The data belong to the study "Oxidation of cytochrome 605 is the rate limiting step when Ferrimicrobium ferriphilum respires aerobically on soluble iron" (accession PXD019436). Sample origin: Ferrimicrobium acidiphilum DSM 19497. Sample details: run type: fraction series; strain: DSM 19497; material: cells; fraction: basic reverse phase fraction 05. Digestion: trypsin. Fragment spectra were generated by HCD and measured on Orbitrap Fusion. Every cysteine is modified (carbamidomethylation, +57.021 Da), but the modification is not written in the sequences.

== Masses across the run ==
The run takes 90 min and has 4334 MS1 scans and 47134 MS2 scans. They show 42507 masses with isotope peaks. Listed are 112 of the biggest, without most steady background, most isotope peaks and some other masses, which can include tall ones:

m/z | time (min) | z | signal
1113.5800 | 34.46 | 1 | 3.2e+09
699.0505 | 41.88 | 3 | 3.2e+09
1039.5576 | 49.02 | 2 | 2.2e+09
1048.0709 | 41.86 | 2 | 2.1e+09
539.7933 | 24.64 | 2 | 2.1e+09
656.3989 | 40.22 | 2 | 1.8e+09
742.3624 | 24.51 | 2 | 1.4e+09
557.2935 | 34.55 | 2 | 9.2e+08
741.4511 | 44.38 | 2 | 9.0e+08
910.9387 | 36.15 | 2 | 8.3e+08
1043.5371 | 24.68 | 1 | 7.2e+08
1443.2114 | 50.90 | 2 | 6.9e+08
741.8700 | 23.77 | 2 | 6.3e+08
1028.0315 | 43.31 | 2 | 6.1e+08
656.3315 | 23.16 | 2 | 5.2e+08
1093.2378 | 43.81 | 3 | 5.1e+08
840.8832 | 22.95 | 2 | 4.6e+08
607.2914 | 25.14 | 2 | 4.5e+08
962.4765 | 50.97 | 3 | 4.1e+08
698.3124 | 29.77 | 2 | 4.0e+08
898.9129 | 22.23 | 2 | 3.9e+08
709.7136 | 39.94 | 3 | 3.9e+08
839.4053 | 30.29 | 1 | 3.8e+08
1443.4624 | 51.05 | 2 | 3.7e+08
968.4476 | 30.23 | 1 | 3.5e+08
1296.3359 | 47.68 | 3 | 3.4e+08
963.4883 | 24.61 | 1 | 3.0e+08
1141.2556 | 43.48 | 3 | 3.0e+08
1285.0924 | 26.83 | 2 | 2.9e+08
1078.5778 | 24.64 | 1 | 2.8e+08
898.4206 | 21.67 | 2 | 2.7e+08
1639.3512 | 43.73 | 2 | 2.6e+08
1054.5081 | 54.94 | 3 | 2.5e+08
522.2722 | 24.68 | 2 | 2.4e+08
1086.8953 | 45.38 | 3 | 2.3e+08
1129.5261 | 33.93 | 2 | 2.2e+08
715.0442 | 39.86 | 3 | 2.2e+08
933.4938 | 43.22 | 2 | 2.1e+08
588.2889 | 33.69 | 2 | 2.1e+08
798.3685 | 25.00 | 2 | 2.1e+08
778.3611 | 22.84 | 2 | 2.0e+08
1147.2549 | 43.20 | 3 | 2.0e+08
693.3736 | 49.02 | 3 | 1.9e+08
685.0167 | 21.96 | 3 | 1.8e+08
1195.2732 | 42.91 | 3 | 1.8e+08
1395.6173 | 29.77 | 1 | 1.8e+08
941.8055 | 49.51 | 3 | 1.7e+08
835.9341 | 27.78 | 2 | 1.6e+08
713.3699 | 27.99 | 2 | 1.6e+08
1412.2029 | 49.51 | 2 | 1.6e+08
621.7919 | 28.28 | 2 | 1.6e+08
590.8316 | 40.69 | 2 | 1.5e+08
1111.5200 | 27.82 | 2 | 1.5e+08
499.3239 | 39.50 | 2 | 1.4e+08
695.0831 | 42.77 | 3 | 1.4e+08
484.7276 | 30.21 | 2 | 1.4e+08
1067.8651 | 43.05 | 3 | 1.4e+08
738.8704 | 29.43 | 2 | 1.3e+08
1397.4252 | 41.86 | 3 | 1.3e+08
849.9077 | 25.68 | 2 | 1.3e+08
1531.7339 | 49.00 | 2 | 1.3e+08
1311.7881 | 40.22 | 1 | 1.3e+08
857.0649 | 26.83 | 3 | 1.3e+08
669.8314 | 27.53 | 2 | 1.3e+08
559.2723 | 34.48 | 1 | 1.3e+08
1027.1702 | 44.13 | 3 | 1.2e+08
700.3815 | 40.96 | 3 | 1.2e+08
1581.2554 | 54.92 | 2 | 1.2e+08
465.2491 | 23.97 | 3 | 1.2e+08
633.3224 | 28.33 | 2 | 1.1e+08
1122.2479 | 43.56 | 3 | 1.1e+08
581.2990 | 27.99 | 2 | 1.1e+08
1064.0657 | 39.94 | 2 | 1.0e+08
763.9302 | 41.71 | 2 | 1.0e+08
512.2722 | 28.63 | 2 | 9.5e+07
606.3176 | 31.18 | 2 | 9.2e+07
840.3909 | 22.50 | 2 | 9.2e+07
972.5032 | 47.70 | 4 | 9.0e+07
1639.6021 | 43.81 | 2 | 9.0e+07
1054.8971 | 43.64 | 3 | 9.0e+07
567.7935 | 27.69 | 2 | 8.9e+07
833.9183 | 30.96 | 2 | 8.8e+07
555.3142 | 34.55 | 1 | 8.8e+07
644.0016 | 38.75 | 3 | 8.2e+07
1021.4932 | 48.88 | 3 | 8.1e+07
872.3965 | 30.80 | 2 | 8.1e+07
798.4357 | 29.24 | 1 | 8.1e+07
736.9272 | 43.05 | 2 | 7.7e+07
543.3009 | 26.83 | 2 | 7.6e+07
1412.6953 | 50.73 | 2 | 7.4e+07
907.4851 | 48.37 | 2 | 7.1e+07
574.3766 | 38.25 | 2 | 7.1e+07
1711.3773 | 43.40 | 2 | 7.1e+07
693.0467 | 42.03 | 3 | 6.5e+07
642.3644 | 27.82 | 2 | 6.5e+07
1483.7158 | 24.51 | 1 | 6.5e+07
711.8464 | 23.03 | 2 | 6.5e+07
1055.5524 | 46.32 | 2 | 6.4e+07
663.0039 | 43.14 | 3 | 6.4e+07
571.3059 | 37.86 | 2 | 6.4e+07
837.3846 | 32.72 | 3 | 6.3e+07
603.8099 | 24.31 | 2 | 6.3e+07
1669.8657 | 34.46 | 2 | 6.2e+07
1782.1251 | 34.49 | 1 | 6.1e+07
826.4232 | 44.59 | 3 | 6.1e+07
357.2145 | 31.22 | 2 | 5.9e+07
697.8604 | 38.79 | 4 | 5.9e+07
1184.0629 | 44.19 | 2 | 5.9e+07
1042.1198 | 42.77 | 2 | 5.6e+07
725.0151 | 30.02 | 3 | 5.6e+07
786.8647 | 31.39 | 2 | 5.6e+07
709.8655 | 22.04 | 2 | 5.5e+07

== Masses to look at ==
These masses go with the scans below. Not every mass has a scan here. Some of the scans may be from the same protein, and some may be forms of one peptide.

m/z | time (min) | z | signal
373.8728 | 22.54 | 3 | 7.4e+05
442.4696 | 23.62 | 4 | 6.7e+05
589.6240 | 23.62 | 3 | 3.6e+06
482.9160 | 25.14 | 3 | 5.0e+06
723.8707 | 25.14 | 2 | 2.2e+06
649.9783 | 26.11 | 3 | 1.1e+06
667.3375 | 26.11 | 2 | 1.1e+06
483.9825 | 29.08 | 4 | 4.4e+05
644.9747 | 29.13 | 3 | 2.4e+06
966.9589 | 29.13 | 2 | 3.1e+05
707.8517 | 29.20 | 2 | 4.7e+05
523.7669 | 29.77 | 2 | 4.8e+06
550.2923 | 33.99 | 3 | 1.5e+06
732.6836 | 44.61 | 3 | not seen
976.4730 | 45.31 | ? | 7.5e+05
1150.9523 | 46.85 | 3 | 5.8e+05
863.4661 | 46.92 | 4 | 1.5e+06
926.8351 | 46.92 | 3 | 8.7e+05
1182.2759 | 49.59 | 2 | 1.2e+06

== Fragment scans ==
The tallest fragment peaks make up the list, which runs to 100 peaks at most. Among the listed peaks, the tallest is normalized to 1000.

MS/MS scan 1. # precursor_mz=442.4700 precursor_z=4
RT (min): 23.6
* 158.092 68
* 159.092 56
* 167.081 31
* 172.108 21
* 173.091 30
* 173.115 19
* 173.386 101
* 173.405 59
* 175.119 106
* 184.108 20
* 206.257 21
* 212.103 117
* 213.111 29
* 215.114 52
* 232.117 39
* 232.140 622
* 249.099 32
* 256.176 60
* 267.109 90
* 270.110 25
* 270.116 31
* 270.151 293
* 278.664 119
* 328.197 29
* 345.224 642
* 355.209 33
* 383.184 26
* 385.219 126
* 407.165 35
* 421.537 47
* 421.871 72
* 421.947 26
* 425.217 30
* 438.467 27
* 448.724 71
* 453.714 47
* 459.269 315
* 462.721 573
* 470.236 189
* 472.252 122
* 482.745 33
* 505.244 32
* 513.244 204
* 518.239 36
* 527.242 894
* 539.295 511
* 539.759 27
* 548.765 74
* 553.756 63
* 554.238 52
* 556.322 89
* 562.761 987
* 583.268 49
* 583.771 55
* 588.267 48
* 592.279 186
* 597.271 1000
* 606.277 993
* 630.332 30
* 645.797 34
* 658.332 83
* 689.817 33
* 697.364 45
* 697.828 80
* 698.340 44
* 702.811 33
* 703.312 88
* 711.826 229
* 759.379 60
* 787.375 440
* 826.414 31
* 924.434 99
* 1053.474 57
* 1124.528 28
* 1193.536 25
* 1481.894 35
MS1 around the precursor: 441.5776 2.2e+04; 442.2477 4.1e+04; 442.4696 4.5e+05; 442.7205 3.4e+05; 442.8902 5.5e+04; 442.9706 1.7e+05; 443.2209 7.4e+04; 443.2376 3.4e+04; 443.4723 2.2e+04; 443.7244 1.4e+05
Fragment matches:
y1 +R	175.119
y2 +G	232.140
y3 +L	345.224
y3^2+	173.115
y4 +N	459.269
y5 +P	556.322
y5^2+	278.664
b2 +RV	256.176
b3 +E	385.219
b4 +S	472.252
b5 +W	658.332
b6 +E	787.375
b7 +H	924.434
b7^2+	462.721
b8 +E	1053.474
b8^2+	527.242
b9^2+ +A	562.761
b10^2+ +S	606.277
b12^2+ +PN	711.826
y1-17	158.092
y2-17	215.114
y3-17	328.197
y5-17	539.295
y5-17^2+	270.151
y7-17	697.364
y8-17	826.414
b3-18^2+	184.108
b7-18^2+	453.714
b8-18^2+	518.239
b9-18^2+	553.756
b10-18	1193.536
b10-18^2+	597.271
b11-18^2+	645.797
b12-17^2+	703.312
a5	630.332
a6	759.379
internal PN	212.103
internal EH-18	249.099
internal EH	267.109
Imm-W	159.092
Likeliest peptide: RVESWEHEASPNLGR (99%)

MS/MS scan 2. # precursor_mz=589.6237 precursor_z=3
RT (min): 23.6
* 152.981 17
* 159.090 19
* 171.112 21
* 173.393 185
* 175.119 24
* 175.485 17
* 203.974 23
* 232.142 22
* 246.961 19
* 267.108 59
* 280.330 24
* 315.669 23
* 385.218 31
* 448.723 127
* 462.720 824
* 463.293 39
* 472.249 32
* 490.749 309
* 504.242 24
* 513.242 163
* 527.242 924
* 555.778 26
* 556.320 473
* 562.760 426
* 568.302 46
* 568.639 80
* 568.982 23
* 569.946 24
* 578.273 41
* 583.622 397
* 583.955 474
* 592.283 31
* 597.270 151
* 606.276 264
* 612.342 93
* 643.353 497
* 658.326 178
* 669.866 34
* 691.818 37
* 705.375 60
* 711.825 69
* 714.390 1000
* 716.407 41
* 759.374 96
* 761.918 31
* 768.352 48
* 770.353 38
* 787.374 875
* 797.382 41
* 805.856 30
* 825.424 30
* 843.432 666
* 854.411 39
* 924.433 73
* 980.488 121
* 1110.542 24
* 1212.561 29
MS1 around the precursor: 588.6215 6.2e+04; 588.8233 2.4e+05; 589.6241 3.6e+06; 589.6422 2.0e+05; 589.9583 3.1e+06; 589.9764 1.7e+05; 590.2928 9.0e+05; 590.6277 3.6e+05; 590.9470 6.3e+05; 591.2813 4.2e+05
The same neutral mass as scan 1, at another charge and at about the same time. Recurring here: that scan's b7^2+, b8^2+, b9^2+, b10^2+, b12^2+, y1, y2 and y5.
Fragment matches:
y1 +R	175.119
y2 +G	232.142
y5 +PNL	556.320
y6 +S	643.353
y7 +A	714.390
y8 +E	843.432
y9 +H	980.488
y9^2+	490.749
b3 +RVE	385.218
b4 +S	472.249
b5 +W	658.326
b6 +E	787.374
b7 +H	924.433
b7^2+	462.720
b8^2+ +E	527.242
b9^2+ +A	562.760
b10^2+ +S	606.276
b12^2+ +PN	711.825
y8-18	825.424
b6-17	770.353
b10-18^2+	597.270
a6	759.374
parent-18^3+	583.622
internal LG	171.112
internal EH	267.108
Imm-W	159.090
parent-18^3+ isotope	583.955
Likeliest peptide: RVESWEHEASPNLGR (99%)

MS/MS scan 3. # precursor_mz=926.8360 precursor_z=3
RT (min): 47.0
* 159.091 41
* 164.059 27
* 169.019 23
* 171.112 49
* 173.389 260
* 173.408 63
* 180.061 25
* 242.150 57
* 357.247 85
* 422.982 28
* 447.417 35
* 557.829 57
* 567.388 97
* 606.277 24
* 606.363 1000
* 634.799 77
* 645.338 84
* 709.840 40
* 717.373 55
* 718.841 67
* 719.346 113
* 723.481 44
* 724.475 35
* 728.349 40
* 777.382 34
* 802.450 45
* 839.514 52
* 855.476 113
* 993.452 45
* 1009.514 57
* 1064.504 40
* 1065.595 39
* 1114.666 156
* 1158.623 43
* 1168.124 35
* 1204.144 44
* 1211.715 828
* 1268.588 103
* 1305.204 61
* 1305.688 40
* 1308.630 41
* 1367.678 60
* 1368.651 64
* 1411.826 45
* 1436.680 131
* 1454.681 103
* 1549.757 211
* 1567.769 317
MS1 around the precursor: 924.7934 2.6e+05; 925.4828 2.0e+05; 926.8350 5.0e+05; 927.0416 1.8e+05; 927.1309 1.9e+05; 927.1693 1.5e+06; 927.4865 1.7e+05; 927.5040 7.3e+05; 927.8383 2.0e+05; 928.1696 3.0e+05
Fragment matches:
y3 +PIK	357.247
y5 +PL	567.388
y7 +GV	723.481
y10 +PFF	1114.666
y10^2+	557.829
y11 +P	1211.715
y11^2+	606.363
y13 +SL	1411.826
y22^2+	1168.124
b2 +AV	171.112
b3 +A	242.150
b10	1009.514
b13 +SGD	1268.588
b13^2+	634.799
b14 +V	1367.678
b15 +S	1454.681
b16 +L	1567.769
b15-18	1436.680
b15-18^2+	718.841
b16-18	1549.757
internal PPFFGV	645.338
b15-18^2+ isotope	719.346
Likeliest peptide: AVAMASELVHSGDVSLPPFFGVPLPIK (90%)

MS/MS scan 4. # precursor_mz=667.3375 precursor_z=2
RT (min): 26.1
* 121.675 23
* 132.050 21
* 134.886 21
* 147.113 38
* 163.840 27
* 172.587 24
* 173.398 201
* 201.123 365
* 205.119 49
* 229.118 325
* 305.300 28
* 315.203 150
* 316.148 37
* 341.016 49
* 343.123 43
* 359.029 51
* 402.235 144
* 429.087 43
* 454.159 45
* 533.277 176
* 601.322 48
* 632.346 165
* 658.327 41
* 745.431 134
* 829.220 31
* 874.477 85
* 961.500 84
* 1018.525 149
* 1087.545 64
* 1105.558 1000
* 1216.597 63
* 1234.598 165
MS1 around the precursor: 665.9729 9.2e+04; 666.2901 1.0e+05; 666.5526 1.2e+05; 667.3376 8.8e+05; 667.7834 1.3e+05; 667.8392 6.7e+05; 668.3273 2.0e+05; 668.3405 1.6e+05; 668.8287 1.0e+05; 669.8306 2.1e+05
Fragment matches:
y1 +K	147.113
y3 +PA	315.203
y4 +S	402.235
y5 +M	533.277
y6 +V	632.346
y7 +L	745.431
y8 +E	874.477
y9 +S	961.500
y10 +G	1018.525
y11 +S	1105.558
y12 +E	1234.598
b2 +VE	229.118
b3 +S	316.148
y11-18	1087.545
y12-18	1216.597
a2	201.123
parent-18^2+	658.327
Likeliest peptide: VESGSELVMSPAK (99%)

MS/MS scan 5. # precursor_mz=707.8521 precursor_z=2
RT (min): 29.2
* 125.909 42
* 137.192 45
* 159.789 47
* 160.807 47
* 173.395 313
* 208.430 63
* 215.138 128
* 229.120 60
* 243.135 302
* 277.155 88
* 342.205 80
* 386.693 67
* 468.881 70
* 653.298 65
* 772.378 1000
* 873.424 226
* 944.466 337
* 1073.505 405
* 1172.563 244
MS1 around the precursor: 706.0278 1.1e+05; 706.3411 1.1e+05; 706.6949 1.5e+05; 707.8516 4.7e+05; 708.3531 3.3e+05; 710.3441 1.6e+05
Fragment matches:
y6	772.378
y6^2+	386.693
y7 +T	873.424
y8 +A	944.466
y9 +E	1073.505
y10 +V	1172.563
b2 +LE	243.135
b3 +V	342.205
a2	215.138
internal EV	229.120
Likeliest peptide: LEVEATPGWQER (90%)

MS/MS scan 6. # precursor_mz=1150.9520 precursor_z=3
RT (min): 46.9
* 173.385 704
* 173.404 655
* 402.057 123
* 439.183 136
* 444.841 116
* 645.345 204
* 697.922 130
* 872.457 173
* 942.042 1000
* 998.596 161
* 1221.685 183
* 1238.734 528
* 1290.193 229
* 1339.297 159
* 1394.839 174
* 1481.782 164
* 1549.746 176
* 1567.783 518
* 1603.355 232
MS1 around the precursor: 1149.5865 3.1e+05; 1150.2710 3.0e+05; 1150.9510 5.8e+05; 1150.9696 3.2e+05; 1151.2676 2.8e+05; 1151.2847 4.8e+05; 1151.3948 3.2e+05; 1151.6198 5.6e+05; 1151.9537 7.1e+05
Fragment matches:
y11	1238.734
y13 +GV	1394.839
y13^2+	697.922
y17^2+	942.042
y18^2+ +L	998.596
b9	872.457
b16	1567.783
b16-18	1549.746
internal PPFFGV	645.345
Likeliest peptide: AVAMASELVHSGDVSLPPFFGVPLPIKDLTDVK with an M+1 precursor (60%)

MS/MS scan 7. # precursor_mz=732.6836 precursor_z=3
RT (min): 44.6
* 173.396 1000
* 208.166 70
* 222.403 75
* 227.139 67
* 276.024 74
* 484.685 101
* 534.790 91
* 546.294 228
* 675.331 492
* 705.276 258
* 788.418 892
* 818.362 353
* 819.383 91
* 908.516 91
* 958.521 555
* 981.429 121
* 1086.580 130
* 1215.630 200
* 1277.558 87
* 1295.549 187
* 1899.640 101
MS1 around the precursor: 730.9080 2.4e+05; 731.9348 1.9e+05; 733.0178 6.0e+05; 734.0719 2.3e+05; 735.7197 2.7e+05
Fragment matches:
y4	546.294
y5 +E	675.331
y6 +L	788.418
y8 +GI	958.521
y9 +Q	1086.580
y10 +E	1215.630
b6	705.276
b7 +L	818.362
b8 +Y	981.429
b11 +EQG	1295.549
y9-18^2+	534.790
b11-18	1277.558
Likeliest peptide: VDDPDYLYEQGILEELER (99%)

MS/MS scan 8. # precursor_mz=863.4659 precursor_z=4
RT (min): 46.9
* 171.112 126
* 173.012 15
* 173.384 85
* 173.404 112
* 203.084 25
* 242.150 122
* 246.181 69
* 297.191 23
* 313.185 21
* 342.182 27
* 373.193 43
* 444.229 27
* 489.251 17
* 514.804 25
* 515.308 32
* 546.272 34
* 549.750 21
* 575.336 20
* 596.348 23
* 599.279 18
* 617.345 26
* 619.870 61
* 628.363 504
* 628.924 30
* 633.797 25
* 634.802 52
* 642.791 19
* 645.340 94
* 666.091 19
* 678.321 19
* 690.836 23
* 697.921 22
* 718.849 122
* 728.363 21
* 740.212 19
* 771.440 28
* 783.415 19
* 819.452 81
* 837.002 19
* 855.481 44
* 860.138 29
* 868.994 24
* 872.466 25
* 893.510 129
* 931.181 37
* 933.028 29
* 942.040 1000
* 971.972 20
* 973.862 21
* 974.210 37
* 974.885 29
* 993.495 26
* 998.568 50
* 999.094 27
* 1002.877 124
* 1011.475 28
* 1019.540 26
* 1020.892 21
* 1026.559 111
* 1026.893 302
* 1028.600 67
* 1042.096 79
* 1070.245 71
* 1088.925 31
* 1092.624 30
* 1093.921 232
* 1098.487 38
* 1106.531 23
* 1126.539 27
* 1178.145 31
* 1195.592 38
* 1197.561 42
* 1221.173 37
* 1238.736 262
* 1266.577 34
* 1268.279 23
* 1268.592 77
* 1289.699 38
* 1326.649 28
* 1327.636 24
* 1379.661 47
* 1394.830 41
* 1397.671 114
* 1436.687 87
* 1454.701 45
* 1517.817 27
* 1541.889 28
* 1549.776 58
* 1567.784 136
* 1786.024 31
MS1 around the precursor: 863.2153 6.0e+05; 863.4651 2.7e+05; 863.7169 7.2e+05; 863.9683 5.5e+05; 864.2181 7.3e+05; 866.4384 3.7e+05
Fragment matches:
y2 +VK	246.181
y5 +LTD	575.336
y9	1028.600
y9^2+	514.804
y11 +PL	1238.736
y11^2+	619.870
y13 +GV	1394.830
y13^2+	697.921
y14 +F	1541.889
y14^2+	771.440
y16 +PF	1786.024
y16^2+	893.510
y17^2+ +P	942.040
y17^3+	628.363
y18^2+ +L	998.568
y19^2+ +S	1042.096
y23^2+	1221.173
y24^2+ +H	1289.699
y24^3+	860.138
y27^3+ +ELV	973.862
y28^3+ +S	1002.877
y29^3+ +A	1026.559
y30^3+ +M	1070.245
y31^3+ +A	1093.921
b2 +AV	171.112
b3 +A	242.150
b4 +M	373.193
b5 +A	444.229
b9	872.466
b13	1268.592
b13^2+	634.802
b15 +VS	1454.701
b16 +L	1567.784
y17-18^2+	933.028
b15-18	1436.687
b15-18^2+	718.849
b16-18	1549.776
internal AM	203.084
internal PPF	342.182
internal PPFF	489.251
internal PPFFG	546.272
internal PPFFGV	645.340
y9^2+ isotope	515.308
y29^3+ isotope	1026.893
Likeliest peptide: AVAMASELVHSGDVSLPPFFGVPLPIKDLTDVK with an M+1 precursor (99%)

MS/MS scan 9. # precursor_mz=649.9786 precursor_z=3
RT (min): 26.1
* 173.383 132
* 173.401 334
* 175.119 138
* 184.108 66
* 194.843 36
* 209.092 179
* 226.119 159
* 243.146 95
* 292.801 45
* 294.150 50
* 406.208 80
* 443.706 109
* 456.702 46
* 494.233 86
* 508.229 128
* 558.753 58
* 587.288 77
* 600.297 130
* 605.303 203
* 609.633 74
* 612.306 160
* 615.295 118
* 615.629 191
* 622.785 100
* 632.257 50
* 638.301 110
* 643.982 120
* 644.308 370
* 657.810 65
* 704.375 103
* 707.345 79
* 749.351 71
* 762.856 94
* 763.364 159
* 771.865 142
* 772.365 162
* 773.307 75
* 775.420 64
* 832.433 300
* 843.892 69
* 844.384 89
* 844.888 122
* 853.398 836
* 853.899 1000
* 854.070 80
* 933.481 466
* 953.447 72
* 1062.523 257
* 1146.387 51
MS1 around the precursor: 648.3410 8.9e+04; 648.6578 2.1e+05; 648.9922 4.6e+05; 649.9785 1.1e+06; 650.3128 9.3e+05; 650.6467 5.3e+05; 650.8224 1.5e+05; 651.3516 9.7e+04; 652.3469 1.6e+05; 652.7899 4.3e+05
Fragment matches:
y1 +R	175.119
y4 +W[+15.9949]LD	605.303
y5 +V	704.375
y6 +A	775.420
y7 +G	832.433
y8 +T	933.481
y9 +E	1062.523
y10^2+ +H	600.297
y11^2+ +D	657.810
y12^2+ +V	707.345
y13^2+ +E	771.865
y14^2+ +Y	853.398
b2 +NK	243.146
b3 +Y	406.208
b6 +EVD	749.351
b7^2+ +H	443.706
b8^2+ +E	508.229
b9^2+ +T	558.753
b11^2+ +GA	622.785
y4-18^2+	294.150
y13-18^2+	762.856
y14-18^2+	844.384
y14-17^2+	844.888
b2-17	226.119
parent-18^3+	643.982
parent-17^3+	644.308
y13-18^2+ isotope	763.364
y13^2+ isotope	772.365
y14^2+ isotope	853.899
Likeliest peptide: NKYEVDHETGAVW[+15.9949]LDR (70%)

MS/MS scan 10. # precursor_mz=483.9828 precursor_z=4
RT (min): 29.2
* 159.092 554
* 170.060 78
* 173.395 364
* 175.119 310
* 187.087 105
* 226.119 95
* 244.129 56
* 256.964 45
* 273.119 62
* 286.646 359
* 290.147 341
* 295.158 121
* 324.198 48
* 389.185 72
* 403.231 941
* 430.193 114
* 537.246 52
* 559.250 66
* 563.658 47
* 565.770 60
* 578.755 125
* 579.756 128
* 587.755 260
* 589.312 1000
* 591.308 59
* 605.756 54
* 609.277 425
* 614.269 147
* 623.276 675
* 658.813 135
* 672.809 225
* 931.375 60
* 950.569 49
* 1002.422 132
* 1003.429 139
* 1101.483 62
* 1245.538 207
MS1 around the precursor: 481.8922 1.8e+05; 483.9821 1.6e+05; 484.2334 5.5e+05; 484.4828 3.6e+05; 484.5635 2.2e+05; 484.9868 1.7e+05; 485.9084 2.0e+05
Fragment matches:
y1 +R	175.119
y2 +D	290.147
y3 +L	403.231
y4 +W	589.312
y4^2+	295.158
b2 +N[+0.9840]K	244.129
b9^2+	559.250
b10^2+ +G	587.755
b11 +A	1245.538
b11^2+	623.276
b12^2+ +V	672.809
y2-17	273.119
y4-17^2+	286.646
b2-18	226.119
b3-18	389.185
b10-18^2+	578.755
b11-18^2+	614.269
Imm-W	159.092
Likeliest peptide: N[+0.9840]KYEVDHETGAVWLDR (98%)

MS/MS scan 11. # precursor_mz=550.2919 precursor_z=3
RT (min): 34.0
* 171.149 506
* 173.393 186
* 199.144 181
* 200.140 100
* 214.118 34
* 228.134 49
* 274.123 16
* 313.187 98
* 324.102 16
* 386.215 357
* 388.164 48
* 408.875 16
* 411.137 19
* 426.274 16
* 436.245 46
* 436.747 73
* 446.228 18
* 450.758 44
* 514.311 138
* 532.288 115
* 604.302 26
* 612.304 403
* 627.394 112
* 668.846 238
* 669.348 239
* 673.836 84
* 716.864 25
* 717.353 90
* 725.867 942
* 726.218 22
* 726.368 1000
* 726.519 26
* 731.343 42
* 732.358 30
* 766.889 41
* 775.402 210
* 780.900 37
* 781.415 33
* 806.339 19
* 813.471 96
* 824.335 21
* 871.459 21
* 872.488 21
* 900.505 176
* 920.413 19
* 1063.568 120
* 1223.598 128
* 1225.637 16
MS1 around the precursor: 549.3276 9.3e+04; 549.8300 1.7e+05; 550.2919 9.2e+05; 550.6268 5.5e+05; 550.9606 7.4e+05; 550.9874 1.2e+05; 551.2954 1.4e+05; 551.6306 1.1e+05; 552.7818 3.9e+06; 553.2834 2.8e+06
Fragment matches:
y4	386.215
y5 +K	514.311
y6 +L	627.394
y7 +W	813.471
y8 +S	900.505
y8^2+	450.758
y9 +Y	1063.568
y9^2+	532.288
y10 +C	1223.598
y10^2+	612.304
y11^2+ +L	668.846
y12^2+ +N	725.867
y13^2+ +V	775.402
b2 +VV	199.144
b3 +N	313.187
b4 +L	426.274
y12-18^2+	716.864
y12-17^2+	717.353
y13-17^2+	766.889
a2	171.149
internal NL-28	200.140
internal VN	214.118
internal NL	228.134
internal LC	274.123
internal CY	324.102
internal NLC	388.164
internal CYS	411.137
y11^2+ isotope	669.348
y12^2+ isotope	726.368
Likeliest peptide: VVNLCYSWLKPGGR (99%)

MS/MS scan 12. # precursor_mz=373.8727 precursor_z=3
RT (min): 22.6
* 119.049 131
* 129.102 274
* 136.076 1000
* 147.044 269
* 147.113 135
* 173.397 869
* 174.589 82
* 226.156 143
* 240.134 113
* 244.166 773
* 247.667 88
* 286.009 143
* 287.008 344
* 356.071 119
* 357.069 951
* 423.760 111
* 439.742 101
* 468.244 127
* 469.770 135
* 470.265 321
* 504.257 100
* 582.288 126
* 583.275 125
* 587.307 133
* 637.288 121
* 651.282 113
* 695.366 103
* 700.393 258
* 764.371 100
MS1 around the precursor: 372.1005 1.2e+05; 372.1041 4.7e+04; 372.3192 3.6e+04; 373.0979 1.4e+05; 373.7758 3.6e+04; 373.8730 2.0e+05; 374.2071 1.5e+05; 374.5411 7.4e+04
Fragment matches:
y1 +K	147.113
y2 +P	244.166
y5 +DDI	587.307
y6 +L	700.393
y1-18	129.102
y2-18	226.156
y8-18^2+	469.770
y8-17^2+	470.265
Imm-Y	136.076
Likeliest peptide: YQKLDDIPK (85%)

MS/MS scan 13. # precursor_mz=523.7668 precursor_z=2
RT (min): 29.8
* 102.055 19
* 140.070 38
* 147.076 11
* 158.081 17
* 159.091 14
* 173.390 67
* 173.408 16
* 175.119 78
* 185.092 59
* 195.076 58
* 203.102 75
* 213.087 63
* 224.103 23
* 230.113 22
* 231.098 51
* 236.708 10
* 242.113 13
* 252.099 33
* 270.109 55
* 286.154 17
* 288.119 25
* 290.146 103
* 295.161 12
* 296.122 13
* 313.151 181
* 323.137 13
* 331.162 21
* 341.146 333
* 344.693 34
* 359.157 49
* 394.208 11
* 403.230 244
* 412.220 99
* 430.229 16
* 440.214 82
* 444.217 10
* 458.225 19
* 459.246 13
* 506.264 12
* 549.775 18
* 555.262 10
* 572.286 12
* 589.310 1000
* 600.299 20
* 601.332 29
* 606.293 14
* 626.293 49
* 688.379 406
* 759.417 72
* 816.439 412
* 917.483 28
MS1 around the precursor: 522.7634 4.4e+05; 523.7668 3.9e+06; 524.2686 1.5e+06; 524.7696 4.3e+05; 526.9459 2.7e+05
Relative to scan 10, this peptide measures about 886.38 Da lighter. The peaks in common include that scan's y1, y2, y3, y4 and y4^2+. Shifted by that mass: scan 10's b11 to 359.157 (b4 here).
Fragment matches:
y1 +R	175.119
y2 +D	290.146
y3 +L	403.230
y4 +W	589.310
y4^2+	295.161
y5 +V	688.379
y5^2+	344.693
y6 +A	759.417
y7 +G	816.439
y8 +T	917.483
y8^2+	459.246
b2 +ET	231.098
b3 +G	288.119
b4 +A	359.157
b5 +V	458.225
y4-17	572.286
y4-18^2+	286.154
b2-18	213.087
b3-18	270.109
b4-18	341.146
b5-18	440.214
b6-18	626.293
a1	102.055
a2	203.102
a4	331.162
a5	430.229
internal TGA	230.113
Imm-W	159.091
Likeliest peptide: ETGAVWLDR (99%)

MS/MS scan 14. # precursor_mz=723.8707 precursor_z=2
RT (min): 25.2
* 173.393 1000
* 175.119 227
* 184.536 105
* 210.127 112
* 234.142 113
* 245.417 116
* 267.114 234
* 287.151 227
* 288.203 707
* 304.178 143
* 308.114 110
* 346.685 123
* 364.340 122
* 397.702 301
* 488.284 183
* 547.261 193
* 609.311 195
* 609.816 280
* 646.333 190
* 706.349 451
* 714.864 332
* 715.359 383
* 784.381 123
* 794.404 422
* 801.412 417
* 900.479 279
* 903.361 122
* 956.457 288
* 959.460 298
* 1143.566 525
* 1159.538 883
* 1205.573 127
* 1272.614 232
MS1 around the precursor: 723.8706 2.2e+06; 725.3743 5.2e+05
Fragment matches:
y1 +R	175.119
y2 +L	288.203
y4 +AE	488.284
y7 +PSE	801.412
y8 +V	900.479
y11 +GGE	1143.566
b2 +FR	304.178
b5 +GGE	547.261
b6 +V	646.333
b9 +PSE	959.460
b11 +AE	1159.538
b12 +L	1272.614
y7-17	784.381
b2-17	287.151
parent-18^2+	714.864
parent-17^2+	715.359
Likeliest peptide: FRGGEVPSEAELR (99%)

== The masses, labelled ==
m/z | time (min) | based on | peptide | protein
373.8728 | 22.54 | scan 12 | YQKLDDIPK | ppa
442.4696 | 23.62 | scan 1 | RVESWEHEASPNLGR | ycgJ
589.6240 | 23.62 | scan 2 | RVESWEHEASPNLGR | ycgJ
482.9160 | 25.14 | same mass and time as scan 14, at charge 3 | FRGGEVPSEAELR | Bacterial proteasome activator (A0A0D8FSK4)
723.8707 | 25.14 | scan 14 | FRGGEVPSEAELR | Bacterial proteasome activator (A0A0D8FSK4)
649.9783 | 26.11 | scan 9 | NKYEVDHETGAVW[+15.9949]LDR (uncertain) | ppa, if the peptide is right
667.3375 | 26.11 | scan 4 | VESGSELVMSPAK | Bacterial proteasome activator (A0A0D8FSK4)
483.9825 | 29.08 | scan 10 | N[+0.9840]KYEVDHETGAVWLDR | ppa
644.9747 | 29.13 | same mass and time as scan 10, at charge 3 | N[+0.9840]KYEVDHETGAVWLDR | ppa
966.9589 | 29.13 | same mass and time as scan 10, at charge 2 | N[+0.9840]KYEVDHETGAVWLDR | ppa
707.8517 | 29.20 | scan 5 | LEVEATPGWQER | tsaE
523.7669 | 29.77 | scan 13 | ETGAVWLDR | ppa
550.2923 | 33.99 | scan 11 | VVNLCYSWLKPGGR | ycgJ
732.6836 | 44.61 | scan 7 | VDDPDYLYEQGILEELER | tsaE
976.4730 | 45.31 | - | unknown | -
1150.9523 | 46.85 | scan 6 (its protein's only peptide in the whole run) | AVAMASELVHSGDVSLPPFFGVPLPIKDLTDVK with an M+1 precursor (uncertain) | nylA2, if the peptide is right (rests on one peptide)
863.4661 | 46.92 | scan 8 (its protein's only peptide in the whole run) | AVAMASELVHSGDVSLPPFFGVPLPIKDLTDVK with an M+1 precursor | nylA2 (rests on one peptide)
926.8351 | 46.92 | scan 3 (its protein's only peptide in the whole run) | AVAMASELVHSGDVSLPPFFGVPLPIK | nylA2 (rests on one peptide)
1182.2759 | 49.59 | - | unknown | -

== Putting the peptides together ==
- Scans 1, 2 and 11: 2 peptides of Putative methyltransferase YcgJ (ycgJ, A0A0D8FXX4). These scans cover residues 19-33 and 133-146 of its 240 residues.
- Scans 3 and 8: 2 peptides of 6-aminohexanoate-cyclic-dimer hydrolase (nylA2, A0A0D8FW29). These scans cover residues 143-175 of its 559 residues. Scan 6 may belong here too.
- Scans 4 and 14: 2 peptides of Bacterial proteasome activator (FEAC_21080, A0A0D8FSK4). These scans cover residues 28-40 and 98-110 of its 161 residues.
- Scans 5 and 7: 2 peptides of tRNA threonylcarbamoyladenosine biosynthesis protein TsaE (tsaE, A0A0D8FX79). These scans cover residues 82-99 and 133-144 of its 149 residues.
- Scans 10, 12 and 13: 3 peptides of Inorganic pyrophosphatase (ppa, A0A0D8FST2). These scans cover residues 16-31 and 106-114 of its 160 residues. Scan 9 may belong here too.